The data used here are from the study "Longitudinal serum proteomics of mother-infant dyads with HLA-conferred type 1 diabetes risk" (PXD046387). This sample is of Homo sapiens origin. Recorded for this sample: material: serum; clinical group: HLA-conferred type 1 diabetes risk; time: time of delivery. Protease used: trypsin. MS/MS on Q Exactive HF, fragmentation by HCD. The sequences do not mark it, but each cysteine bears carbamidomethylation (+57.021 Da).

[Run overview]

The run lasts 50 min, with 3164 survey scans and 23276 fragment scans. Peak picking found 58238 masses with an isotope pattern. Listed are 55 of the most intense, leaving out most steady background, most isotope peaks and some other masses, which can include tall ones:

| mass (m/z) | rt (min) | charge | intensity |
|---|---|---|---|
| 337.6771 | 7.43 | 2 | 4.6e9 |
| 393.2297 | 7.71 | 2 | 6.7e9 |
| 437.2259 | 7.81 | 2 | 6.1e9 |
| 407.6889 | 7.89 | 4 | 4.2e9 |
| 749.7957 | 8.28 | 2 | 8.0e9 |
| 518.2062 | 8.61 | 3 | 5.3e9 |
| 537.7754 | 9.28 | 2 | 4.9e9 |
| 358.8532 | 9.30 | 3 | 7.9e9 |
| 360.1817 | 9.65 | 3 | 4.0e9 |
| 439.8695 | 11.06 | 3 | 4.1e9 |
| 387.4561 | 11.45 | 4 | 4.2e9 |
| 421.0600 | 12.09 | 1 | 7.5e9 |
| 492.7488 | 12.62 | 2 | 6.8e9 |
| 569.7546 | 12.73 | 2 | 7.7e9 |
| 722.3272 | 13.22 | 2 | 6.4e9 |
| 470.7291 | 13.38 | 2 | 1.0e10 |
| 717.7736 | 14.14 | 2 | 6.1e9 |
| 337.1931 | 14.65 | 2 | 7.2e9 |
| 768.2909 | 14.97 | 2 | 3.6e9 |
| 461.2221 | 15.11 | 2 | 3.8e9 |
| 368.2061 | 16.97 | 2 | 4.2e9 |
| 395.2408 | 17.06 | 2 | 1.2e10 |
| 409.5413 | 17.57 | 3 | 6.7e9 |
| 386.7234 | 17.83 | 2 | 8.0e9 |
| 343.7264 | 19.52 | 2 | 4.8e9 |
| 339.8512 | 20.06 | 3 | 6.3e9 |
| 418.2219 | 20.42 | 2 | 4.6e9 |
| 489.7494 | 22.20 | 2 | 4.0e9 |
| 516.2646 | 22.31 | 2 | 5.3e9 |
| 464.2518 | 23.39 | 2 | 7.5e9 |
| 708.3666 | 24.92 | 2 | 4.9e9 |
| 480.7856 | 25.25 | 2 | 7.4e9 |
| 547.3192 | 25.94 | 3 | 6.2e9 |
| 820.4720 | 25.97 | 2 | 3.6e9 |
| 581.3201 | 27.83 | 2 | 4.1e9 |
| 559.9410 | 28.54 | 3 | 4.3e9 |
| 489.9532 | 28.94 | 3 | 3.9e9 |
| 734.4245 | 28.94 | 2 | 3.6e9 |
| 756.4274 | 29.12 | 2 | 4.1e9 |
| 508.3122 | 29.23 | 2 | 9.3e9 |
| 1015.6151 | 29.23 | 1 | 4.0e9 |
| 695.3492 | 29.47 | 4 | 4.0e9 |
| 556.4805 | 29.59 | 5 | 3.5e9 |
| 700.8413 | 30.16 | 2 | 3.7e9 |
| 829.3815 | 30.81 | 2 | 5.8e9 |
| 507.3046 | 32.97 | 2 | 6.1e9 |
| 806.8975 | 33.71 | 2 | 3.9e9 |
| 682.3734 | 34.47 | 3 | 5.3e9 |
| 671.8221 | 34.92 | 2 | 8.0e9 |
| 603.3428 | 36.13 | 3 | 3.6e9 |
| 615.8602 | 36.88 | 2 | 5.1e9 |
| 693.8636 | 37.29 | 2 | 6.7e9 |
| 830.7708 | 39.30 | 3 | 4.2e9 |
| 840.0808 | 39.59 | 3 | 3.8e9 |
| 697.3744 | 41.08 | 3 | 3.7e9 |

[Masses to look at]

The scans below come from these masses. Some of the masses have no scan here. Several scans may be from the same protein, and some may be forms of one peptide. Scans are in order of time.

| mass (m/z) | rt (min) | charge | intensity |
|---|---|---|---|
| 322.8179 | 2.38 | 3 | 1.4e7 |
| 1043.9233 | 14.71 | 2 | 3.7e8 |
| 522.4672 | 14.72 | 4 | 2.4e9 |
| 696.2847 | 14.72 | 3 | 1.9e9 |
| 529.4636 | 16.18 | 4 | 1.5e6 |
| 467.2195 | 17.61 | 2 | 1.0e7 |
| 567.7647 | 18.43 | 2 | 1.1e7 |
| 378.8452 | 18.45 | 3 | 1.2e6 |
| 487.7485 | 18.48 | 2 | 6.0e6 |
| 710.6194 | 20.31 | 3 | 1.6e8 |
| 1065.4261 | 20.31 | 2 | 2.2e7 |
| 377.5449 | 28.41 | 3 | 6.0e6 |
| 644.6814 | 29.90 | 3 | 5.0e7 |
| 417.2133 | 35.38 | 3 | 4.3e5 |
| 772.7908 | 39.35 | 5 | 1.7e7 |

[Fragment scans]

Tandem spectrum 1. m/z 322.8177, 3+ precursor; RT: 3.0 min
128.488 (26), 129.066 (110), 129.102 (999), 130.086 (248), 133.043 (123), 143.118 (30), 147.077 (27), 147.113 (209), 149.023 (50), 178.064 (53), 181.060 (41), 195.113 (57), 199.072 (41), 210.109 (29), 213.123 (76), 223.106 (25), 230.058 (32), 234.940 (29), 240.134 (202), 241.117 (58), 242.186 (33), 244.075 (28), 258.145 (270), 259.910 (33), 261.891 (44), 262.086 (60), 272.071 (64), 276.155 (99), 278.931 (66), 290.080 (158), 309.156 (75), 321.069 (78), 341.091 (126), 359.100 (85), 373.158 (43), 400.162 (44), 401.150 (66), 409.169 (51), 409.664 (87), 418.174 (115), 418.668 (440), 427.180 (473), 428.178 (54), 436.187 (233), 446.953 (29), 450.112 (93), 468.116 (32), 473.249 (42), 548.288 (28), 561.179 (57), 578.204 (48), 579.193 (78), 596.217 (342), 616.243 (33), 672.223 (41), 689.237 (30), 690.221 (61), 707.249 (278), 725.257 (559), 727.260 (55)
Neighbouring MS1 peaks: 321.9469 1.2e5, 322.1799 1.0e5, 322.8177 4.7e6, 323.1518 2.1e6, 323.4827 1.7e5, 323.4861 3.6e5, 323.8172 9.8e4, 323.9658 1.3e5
Ions assigned:
- y1-H2O, 129.102
- y1-NH3, 130.086
- immonium C(cam), 133.043
- y1, 147.113
- b2, 242.186
- y2-H2O, 258.145
- EC-CO internal, 262.086
- EC-H2O internal, 272.071
- y2, 276.155
- EC internal, 290.080
- CC internal, 321.069
- y3-H2O, 418.174
- y6-NH3²⁺, 418.668
- y6²⁺, 427.180
- y3, 436.187
- ECC internal, 450.112
- y4-H2O, 578.204
- y4-NH3, 579.193
- y4, 596.217
- y5-H2O, 707.249
- y5, 725.257
Possible peptides:
- LKECCEK: possible
- IKECCEK: possible
Protein: Albumin (ALB, P02768) (or a close relative)

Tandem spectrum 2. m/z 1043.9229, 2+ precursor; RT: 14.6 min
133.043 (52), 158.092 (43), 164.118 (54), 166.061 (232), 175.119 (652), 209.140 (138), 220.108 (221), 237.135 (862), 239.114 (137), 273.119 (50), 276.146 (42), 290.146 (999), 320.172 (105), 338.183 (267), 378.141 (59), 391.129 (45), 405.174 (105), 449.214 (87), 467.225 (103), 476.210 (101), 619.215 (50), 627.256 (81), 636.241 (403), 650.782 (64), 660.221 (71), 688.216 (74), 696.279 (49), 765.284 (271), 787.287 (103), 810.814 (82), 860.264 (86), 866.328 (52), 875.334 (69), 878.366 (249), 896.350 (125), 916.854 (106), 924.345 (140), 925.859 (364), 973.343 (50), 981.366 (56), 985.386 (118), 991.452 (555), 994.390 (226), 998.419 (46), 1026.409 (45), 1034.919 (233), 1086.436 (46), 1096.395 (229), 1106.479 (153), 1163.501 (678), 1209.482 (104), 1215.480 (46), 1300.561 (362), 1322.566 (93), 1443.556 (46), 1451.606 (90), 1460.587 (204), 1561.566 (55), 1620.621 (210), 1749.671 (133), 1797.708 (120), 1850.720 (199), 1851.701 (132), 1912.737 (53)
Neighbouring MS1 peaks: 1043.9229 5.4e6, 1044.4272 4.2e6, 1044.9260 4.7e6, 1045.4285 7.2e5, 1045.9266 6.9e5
Ions assigned:
- immonium C(cam), 133.043
- y1-NH3, 158.092
- y1, 175.119
- a2, 209.140
- b2, 237.135
- HT internal, 239.114
- y2-NH3, 273.119
- y2, 290.146
- b3-H2O, 320.172
- b3, 338.183
- TEC internal, 391.129
- y3, 405.174
- b4-H2O, 449.214
- b4, 467.225
- y4, 476.210
- y5-NH3, 619.215
- b5, 627.256
- y5, 636.241
- y11²⁺, 650.782
- y6, 765.284
- b6, 787.287
- y13²⁺, 810.814
- y14-H2O²⁺, 866.328
- y14²⁺, 875.334
- y7, 878.366
- a7, 896.350
- y15-H2O²⁺, 916.854
- b7, 924.345
- y15²⁺, 925.859
- b8, 981.366
- y16-H2O²⁺, 985.386
- y8, 991.452
- y16²⁺, 994.390
- parent-H2O²⁺, 1034.919
- b9, 1096.395
- y9, 1106.479
- y10, 1163.501
- b10, 1209.482
- y11, 1300.561
- b11, 1322.566
- y12-NH3, 1443.556
- b12, 1451.606
- y12, 1460.587
- y13, 1620.621
- y14, 1749.671
- b15, 1797.708
- y15, 1850.720
- b16, 1912.737
Possible peptides:
- VHTECCHGDLLECADDR: confident
Protein: Albumin (ALB, P02768)

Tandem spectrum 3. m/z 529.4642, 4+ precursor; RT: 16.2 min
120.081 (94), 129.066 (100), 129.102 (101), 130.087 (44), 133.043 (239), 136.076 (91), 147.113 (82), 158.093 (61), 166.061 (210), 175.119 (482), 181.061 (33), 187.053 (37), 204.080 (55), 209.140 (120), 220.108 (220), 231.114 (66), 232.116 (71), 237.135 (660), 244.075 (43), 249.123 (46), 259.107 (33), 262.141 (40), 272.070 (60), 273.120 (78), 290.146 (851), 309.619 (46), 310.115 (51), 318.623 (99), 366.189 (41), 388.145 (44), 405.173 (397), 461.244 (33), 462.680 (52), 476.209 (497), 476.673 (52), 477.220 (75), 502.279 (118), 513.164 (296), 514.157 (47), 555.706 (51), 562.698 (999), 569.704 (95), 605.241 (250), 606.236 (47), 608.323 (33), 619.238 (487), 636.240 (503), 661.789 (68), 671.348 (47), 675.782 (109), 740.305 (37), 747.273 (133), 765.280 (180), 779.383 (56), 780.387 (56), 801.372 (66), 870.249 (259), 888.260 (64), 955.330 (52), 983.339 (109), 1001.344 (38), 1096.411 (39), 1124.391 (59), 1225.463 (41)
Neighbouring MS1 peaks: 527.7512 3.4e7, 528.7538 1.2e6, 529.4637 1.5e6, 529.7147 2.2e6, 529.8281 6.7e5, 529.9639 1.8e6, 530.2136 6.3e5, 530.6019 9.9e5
Compared with scan 2, this peptide measures about 28.00 Da heavier. The peaks in common include scan 2's b2, y1, y2, y3, y4, y5 and y6. Moved by the same mass: that scan's b9 to 1124.391.
Ions assigned:
- immonium C(cam), 133.043
- y1-NH3, 158.093
- y1, 175.119
- a2, 209.140
- b2, 237.135
- y2-NH3, 273.120
- y2, 290.146
- y5-H2O²⁺, 309.619
- HGD internal, 310.115
- y5²⁺, 318.623
- y3-NH3, 388.145
- y3, 405.173
- y4, 476.209
- b7²⁺, 476.673
- b9²⁺, 562.698
- b10²⁺, 619.238
- y5, 636.240
- b11²⁺, 675.782
- b12²⁺, 740.305
- y6-H2O, 747.273
- y6, 765.280
- b9, 1124.391
Possible peptides:
- VHT[Formyl]ECCHGDLLECADDR: likely
Protein: Albumin (ALB, P02768), if the peptide is right

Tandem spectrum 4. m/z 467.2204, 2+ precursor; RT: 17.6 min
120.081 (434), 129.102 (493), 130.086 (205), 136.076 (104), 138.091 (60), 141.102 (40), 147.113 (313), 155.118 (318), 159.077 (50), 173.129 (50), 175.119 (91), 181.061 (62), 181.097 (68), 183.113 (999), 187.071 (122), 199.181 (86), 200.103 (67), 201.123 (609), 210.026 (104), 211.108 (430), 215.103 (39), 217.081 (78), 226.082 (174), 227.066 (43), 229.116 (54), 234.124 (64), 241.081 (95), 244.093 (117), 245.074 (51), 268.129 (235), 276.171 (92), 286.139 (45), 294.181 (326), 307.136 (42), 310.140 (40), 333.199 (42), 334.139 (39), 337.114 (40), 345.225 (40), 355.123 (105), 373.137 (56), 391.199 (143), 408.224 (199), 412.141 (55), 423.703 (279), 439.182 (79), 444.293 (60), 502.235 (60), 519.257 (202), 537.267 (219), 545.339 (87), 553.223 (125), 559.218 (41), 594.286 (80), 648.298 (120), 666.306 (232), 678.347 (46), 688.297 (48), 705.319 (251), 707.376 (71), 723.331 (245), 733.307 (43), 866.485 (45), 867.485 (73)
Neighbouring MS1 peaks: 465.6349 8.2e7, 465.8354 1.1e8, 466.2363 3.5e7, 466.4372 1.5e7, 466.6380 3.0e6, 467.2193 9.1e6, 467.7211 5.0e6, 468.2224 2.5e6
Ions assigned:
- immonium F, 120.081
- y1-H2O, 129.102
- y1-NH3, 130.086
- y1, 147.113
- GE-CO internal, 159.077
- a2, 183.113
- GE internal, 187.071
- b2, 211.108
- EN-H2O internal, 226.082
- EN internal, 244.093
- b3, 268.129
- y2-H2O, 276.171
- y2, 294.181
- EEN-H2O internal, 355.123
- EEN internal, 373.137
- y3-NH3, 391.199
- y3, 408.224
- y4-H2O, 519.257
- y4, 537.267
- y5-H2O, 648.298
- y5, 666.306
- y6-H2O, 705.319
- y6, 723.331
Possible peptides:
- D[Dehydrated]LGEENFK: probable
Protein: Albumin (ALB, P02768)

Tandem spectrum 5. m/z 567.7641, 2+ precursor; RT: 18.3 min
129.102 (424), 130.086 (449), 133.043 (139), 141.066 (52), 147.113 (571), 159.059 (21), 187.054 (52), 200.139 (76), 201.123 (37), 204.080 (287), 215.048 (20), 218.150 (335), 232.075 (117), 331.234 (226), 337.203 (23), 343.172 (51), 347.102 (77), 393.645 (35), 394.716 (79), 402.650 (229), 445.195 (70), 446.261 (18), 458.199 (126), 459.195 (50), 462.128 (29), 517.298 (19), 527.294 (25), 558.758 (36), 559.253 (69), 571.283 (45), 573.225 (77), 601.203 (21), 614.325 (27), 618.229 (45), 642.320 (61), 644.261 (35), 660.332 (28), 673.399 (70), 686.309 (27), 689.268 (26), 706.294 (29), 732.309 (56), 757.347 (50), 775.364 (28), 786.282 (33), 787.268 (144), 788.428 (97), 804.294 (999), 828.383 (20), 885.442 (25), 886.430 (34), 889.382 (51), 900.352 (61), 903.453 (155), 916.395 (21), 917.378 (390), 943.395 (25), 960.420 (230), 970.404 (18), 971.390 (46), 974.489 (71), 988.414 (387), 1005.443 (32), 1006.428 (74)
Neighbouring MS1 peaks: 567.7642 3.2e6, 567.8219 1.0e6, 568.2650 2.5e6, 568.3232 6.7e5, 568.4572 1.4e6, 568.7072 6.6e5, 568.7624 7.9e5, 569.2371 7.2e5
Ions assigned:
- y1-H2O, 129.102
- y1-NH3, 130.086
- a1, 133.043
- y1, 147.113
- y2-H2O, 200.139
- y2-NH3, 201.123
- a2, 204.080
- y2, 218.150
- b2, 232.075
- y3, 331.234
- y6²⁺, 337.203
- DRA internal, 343.172
- b3, 347.102
- b7-H2O²⁺, 393.645
- y7²⁺, 394.716
- b7²⁺, 402.650
- y4, 446.261
- ADDR internal, 458.199
- b8²⁺, 459.195
- b4, 462.128
- y5, 517.298
- parent-H2O²⁺, 558.758
- parent-NH3²⁺, 559.253
- b5-NH3, 601.203
- b5, 618.229
- y6, 673.399
- b6, 689.268
- b7-H2O, 786.282
- b7-NH3, 787.268
- y7, 788.428
- b7, 804.294
- y8-H2O, 885.442
- y8-NH3, 886.430
- a8, 889.382
- b8-NH3, 900.352
- y8, 903.453
- b8, 917.378
- a9, 960.420
- b9-H2O, 970.404
- b9-NH3, 971.390
- y9, 974.489
- b9, 988.414
Possible peptides:
- CADDRADLAK: confident
Protein: Albumin (ALB, P02768)

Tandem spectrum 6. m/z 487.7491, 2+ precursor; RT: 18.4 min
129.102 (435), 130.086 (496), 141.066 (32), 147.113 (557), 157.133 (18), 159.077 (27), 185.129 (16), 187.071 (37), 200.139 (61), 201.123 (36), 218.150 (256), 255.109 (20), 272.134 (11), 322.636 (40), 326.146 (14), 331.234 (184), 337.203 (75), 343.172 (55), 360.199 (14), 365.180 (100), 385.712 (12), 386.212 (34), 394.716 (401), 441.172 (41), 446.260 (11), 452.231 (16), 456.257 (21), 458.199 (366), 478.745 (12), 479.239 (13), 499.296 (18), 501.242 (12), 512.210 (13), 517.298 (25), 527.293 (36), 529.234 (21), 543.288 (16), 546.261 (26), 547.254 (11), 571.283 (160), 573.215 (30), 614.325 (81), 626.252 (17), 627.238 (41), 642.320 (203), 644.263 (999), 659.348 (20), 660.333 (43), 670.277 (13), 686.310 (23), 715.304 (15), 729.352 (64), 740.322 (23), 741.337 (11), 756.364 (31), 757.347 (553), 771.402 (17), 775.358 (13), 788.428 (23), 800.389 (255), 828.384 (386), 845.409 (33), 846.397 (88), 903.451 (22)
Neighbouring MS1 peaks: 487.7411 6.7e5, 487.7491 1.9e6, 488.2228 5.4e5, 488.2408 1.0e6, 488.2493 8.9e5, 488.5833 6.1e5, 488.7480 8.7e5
Compared with scan 5, the neutral mass is about 160.03 Da lighter. The peaks in common include that scan's y2, y3, y4, y5, y6²⁺, y7, y7²⁺ and y8. Shifted by that mass, divided by the ion's charge: scan 5's b3 to 187.071 (b2 here), b5 to 458.199 (b4 here), b6 to 529.234 (b5 here), b7 to 644.263 (b6 here), b7²⁺ to 322.636 (b6²⁺ here).
Ions assigned:
- y1-H2O, 129.102
- y1-NH3, 130.086
- y1, 147.113
- LA-CO internal, 157.133
- a2, 159.077
- LA internal, 185.129
- b2, 187.071
- y2-H2O, 200.139
- y2-NH3, 201.123
- y2, 218.150
- DR internal, 272.134
- b6²⁺, 322.636
- y3, 331.234
- y6²⁺, 337.203
- DRA internal, 343.172
- y7-H2O²⁺, 385.712
- y7²⁺, 394.716
- b4-NH3, 441.172
- y4, 446.260
- y8²⁺, 452.231
- RADL internal, 456.257
- b4, 458.199
- parent-H2O²⁺, 478.745
- parent-NH3²⁺, 479.239
- a5, 501.242
- b5-NH3, 512.210
- y5, 517.298
- b5, 529.234
- b6-H2O, 626.252
- b6-NH3, 627.238
- b6, 644.263
- a7, 729.352
- b7-NH3, 740.322
- b7, 757.347
- y7-NH3, 771.402
- y7, 788.428
- a8, 800.389
- b8, 828.384
- y8, 903.451
Possible peptides:
- ADDRADLAK: confident
Protein: Albumin (ALB, P02768)

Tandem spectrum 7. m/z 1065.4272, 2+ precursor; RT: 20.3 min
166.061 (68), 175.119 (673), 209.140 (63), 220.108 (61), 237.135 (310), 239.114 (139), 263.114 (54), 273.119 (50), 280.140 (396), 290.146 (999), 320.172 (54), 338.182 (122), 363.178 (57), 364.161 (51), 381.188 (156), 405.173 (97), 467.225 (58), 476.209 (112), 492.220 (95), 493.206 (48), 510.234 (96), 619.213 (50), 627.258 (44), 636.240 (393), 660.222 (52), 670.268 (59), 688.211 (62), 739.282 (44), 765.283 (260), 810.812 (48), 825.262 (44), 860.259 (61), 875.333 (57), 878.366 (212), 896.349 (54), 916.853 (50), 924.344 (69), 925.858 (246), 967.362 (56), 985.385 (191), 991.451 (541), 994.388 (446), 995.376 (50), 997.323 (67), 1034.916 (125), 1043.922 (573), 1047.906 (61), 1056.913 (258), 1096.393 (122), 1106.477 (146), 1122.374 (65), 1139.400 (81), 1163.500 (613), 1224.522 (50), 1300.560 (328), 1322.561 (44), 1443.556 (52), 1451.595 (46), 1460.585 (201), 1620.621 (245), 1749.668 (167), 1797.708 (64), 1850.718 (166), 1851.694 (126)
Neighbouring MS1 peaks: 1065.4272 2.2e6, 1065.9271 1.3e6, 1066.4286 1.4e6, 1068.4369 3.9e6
Relative to scan 2, the neutral mass is about 43.01 Da heavier. Recurring here: scan 2's y12, y13, y13²⁺, y14, y14²⁺, y15, y15²⁺ and y16²⁺. Moved by the same mass: that scan's b2 to 280.140, b3 to 381.188, b4 to 510.234, b9 to 1139.400.
Ions assigned:
- y1, 175.119
- HT internal, 239.114
- y2-NH3, 273.119
- b2, 280.140
- y2, 290.146
- b3-H2O, 363.178
- b3, 381.188
- y3, 405.173
- y4, 476.209
- b4-H2O, 492.220
- b4, 510.234
- y5-NH3, 619.213
- y5, 636.240
- y6, 765.283
- y13²⁺, 810.812
- y14²⁺, 875.333
- y7, 878.366
- y15-H2O²⁺, 916.853
- y15²⁺, 925.858
- y16-H2O²⁺, 985.385
- y8, 991.451
- y16²⁺, 994.388
- parent-NH3²⁺, 1056.913
- y9, 1106.477
- b9, 1139.400
- y10, 1163.500
- y11, 1300.560
- y12-NH3, 1443.556
- y12, 1460.585
- y13, 1620.621
- y14, 1749.668
- y15, 1850.718
Possible peptides:
- [Carbamyl]-VHTECCHGDLLECADDR: probable
Protein: Albumin (ALB, P02768)

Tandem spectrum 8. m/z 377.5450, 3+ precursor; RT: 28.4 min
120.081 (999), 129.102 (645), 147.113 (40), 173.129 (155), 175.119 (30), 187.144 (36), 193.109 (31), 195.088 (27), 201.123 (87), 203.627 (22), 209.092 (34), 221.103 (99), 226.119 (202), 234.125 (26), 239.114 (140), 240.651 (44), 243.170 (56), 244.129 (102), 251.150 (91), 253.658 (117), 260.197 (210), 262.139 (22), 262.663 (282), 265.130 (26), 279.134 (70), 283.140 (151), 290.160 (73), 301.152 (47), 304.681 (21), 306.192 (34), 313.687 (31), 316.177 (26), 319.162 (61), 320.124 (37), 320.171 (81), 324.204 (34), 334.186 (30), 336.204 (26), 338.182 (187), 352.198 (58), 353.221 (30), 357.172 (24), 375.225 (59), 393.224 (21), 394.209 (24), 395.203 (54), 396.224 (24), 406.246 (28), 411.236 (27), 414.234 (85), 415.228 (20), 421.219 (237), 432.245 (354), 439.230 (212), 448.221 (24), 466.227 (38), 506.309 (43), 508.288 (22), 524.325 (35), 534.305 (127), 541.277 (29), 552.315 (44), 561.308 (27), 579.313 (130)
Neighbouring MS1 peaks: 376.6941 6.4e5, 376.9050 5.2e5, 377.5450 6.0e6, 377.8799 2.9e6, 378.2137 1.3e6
Ions assigned:
- immonium F, 120.081
- a2, 173.129
- b2, 201.123
- HT-H2O internal, 221.103
- HT internal, 239.114
- y2-NH3, 243.170
- DK internal, 244.129
- LH internal, 251.150
- y2, 260.197
- y5²⁺, 290.160
- GDK internal, 301.152
- FGD internal, 320.124
- b3-H2O, 320.171
- LHT-H2O internal, 334.186
- b3, 338.182
- LHT internal, 352.198
- y3, 375.225
- a4, 411.236
- y4-H2O, 414.234
- b4-H2O, 421.219
- y4, 432.245
- b4, 439.230
- FGDK internal, 448.221
- b5-H2O, 534.305
- b5, 552.315
- y5-H2O, 561.308
- y5, 579.313
Possible peptides:
- SLHTLFGDKL: confident
Protein: Albumin (ALB, P02768)

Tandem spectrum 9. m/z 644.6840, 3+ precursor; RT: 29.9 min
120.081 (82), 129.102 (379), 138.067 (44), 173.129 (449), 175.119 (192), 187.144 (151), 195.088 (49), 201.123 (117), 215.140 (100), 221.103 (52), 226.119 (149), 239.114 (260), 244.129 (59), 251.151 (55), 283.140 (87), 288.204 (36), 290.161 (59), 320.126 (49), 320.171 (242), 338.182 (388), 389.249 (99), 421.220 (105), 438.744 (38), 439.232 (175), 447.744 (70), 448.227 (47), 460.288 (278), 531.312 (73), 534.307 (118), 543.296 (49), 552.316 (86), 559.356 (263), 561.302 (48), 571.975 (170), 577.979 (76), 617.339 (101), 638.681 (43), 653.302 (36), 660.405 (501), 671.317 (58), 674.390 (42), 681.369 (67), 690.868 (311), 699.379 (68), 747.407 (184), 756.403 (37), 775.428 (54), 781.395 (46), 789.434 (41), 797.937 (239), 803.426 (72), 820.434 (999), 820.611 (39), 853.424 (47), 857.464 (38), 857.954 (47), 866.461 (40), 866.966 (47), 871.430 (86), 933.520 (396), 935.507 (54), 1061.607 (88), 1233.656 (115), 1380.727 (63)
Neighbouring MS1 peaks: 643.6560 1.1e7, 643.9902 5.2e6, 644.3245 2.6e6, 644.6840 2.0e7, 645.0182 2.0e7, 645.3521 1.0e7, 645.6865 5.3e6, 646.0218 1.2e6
Relative to scan 8, the neutral mass is about 801.42 Da heavier. Shared peaks include that scan's b2, b3, b4 and b5. Shifted by that mass, divided by the ion's charge: that scan's y2 to 1061.607 (y9 here), y4 to 1233.656 (y11 here), y5 to 1380.727 (y12 here), y5²⁺ to 690.868 (y12²⁺ here).
Ions assigned:
- immonium F, 120.081
- a2, 173.129
- y1, 175.119
- TL-CO internal, 187.144
- b2, 201.123
- TL internal, 215.140
- HT-H2O internal, 221.103
- HT internal, 239.114
- DK internal, 244.129
- LH internal, 251.151
- y2, 288.204
- FGD internal, 320.126
- b3-H2O, 320.171
- b3, 338.182
- y3, 389.249
- b4-H2O, 421.220
- b4, 439.232
- y4, 460.288
- y9²⁺, 531.312
- b5-H2O, 534.307
- b5, 552.316
- y5, 559.356
- y15³⁺, 577.979
- y11²⁺, 617.339
- parent-H2O³⁺, 638.681
- y6, 660.405
- b6-H2O, 681.369
- y12²⁺, 690.868
- b6, 699.379
- y13²⁺, 747.407
- b7, 756.403
- y14-NH3²⁺, 789.434
- y14²⁺, 797.937
- y7, 820.434
- b8-H2O, 853.424
- y15-H2O²⁺, 857.464
- y15-NH3²⁺, 857.954
- y15²⁺, 866.461
- y15²⁺ 13C, 866.966
- b8, 871.430
- y8, 933.520
- y9, 1061.607
- y11, 1233.656
- y12, 1380.727
Possible peptides:
- SLHTLFGDKLCTVATLR: confident
Protein: Albumin (ALB, P02768)

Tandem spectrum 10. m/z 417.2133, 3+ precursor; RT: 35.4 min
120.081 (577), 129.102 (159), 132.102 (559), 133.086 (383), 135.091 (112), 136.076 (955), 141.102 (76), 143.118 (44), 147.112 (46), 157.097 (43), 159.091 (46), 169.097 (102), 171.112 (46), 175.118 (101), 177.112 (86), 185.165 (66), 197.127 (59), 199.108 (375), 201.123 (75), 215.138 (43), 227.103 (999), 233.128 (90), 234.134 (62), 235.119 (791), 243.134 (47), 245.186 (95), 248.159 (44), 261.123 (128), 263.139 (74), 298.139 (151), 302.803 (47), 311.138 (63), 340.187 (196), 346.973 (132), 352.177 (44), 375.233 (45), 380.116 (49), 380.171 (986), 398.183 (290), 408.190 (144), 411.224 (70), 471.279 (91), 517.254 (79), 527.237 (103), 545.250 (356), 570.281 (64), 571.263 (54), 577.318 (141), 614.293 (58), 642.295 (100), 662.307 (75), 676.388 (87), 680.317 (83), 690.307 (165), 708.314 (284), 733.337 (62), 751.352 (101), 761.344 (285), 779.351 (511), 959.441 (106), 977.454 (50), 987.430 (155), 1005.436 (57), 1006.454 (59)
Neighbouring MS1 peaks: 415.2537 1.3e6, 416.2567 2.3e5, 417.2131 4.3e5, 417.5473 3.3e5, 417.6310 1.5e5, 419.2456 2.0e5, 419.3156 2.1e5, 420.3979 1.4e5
Ions assigned:
- immonium F, 120.081
- y1, 132.102
- immonium Y, 136.076
- AP-CO internal, 141.102
- AP internal, 169.097
- PE-CO internal, 199.108
- EL-CO internal, 215.138
- PE internal, 227.103
- PY-CO internal, 233.128
- b2, 235.119
- EL internal, 243.134
- y2, 245.186
- PY internal, 261.123
- APE internal, 298.139
- YF internal, 311.138
- PEL internal, 340.187
- b3-H2O, 380.171
- b3, 398.183
- PYF internal, 408.190
- APEL internal, 411.224
- y4, 471.279
- a4, 517.254
- b4-H2O, 527.237
- b4, 545.250
- PYFYA internal, 642.295
- a5, 680.317
- b5-H2O, 690.307
- b5, 708.314
- a6, 751.352
- b6-H2O, 761.344
- b6, 779.351
- a8, 977.454
- b8-H2O, 987.430
- b8, 1005.436
Possible peptides:
- HPYFYAPELL: confident
Protein: Albumin (ALB, P02768)

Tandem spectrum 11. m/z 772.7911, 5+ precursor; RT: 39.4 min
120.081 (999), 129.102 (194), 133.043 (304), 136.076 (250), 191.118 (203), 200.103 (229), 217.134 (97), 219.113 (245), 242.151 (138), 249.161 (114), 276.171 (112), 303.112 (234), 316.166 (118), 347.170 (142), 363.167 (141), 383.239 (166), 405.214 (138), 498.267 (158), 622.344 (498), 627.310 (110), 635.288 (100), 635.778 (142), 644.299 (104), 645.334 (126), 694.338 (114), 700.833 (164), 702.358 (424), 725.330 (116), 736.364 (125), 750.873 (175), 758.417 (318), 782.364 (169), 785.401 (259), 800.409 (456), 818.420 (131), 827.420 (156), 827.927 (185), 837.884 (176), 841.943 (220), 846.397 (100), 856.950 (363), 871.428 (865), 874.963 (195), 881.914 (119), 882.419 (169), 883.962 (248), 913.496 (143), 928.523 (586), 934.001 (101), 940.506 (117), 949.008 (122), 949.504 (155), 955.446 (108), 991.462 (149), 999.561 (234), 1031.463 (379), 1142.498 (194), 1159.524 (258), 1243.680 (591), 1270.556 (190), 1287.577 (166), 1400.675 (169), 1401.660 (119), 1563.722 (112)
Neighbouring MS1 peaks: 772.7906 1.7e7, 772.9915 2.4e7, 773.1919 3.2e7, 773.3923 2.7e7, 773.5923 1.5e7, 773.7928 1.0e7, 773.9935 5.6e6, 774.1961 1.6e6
Ions assigned:
- immonium F, 120.081
- y1-H2O, 129.102
- immonium C(cam), 133.043
- immonium Y, 136.076
- AF-CO internal, 191.118
- AQ internal, 200.103
- AF internal, 219.113
- LQ internal, 242.151
- b2, 276.171
- FAQ internal, 347.170
- AQY internal, 363.167
- y3, 383.239
- QYL internal, 405.214
- y4, 498.267
- FK[Hex]AL internal, 622.344
- y5, 627.310
- y10-H2O²⁺, 635.288
- y10-NH3²⁺, 635.778
- y10²⁺, 644.299
- y11²⁺, 700.833
- y18³⁺, 736.364
- y12²⁺, 782.364
- b13-H2O²⁺, 818.420
- b13²⁺, 827.420
- b13²⁺ 13C, 827.927
- y13-NH3²⁺, 837.884
- y13²⁺, 846.397
- y7, 871.428
- b14-H2O²⁺, 874.963
- y14²⁺, 881.914
- y14²⁺ 13C, 882.419
- b14²⁺, 883.962
- b15²⁺, 940.506
- y15²⁺, 955.446
- y8, 1031.463
- y9-NH3, 1142.498
- y9, 1159.524
- y10-NH3, 1270.556
- y10, 1287.577
- y11, 1400.675
- y12, 1563.722
Possible peptides:
- FKDLGEENFK[Hex]ALVLIAFAQYLQQCPFEDHVK: possible
- FK[Hex]DLGEENFKALVLIAFAQYLQQCPFEDHVK: unlikely
Protein: Albumin (ALB, P02768)

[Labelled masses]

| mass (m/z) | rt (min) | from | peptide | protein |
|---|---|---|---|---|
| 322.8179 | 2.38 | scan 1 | LKECCEK (I or L uncertain) | ALB (or a close relative) |
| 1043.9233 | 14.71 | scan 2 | VHTECCHGDLLECADDR | ALB |
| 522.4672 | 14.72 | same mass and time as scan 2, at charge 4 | VHTECCHGDLLECADDR | ALB |
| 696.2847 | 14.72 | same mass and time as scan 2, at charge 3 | VHTECCHGDLLECADDR | ALB |
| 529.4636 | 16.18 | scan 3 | VHT[Formyl]ECCHGDLLECADDR (uncertain) | ALB, if the peptide is right |
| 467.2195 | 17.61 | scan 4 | D[Dehydrated]LGEENFK | ALB |
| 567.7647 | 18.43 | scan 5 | CADDRADLAK | ALB |
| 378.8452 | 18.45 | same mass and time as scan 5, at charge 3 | CADDRADLAK | ALB |
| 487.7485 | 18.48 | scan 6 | ADDRADLAK | ALB |
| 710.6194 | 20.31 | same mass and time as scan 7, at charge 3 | [Carbamyl]-VHTECCHGDLLECADDR | ALB |
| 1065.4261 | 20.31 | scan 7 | [Carbamyl]-VHTECCHGDLLECADDR | ALB |
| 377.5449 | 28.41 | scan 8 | SLHTLFGDKL | ALB |
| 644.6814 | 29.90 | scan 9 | SLHTLFGDKLCTVATLR | ALB |
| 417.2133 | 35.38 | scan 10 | HPYFYAPELL | ALB |
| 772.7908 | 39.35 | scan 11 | FKDLGEENFK[Hex]ALVLIAFAQYLQQCPFEDHVK (site uncertain) | ALB |

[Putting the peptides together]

- Scans 1, 2, 4, 5, 6, 7, 8, 9, 10 and 11: 9 peptides of Albumin (ALB, P02768). These scans cover residues 35-65, 89-105, 170-179, 265-286 and 299-305 of its 609 residues. 1 of the peptides could also come from a close relative. Scan 3 may belong here too.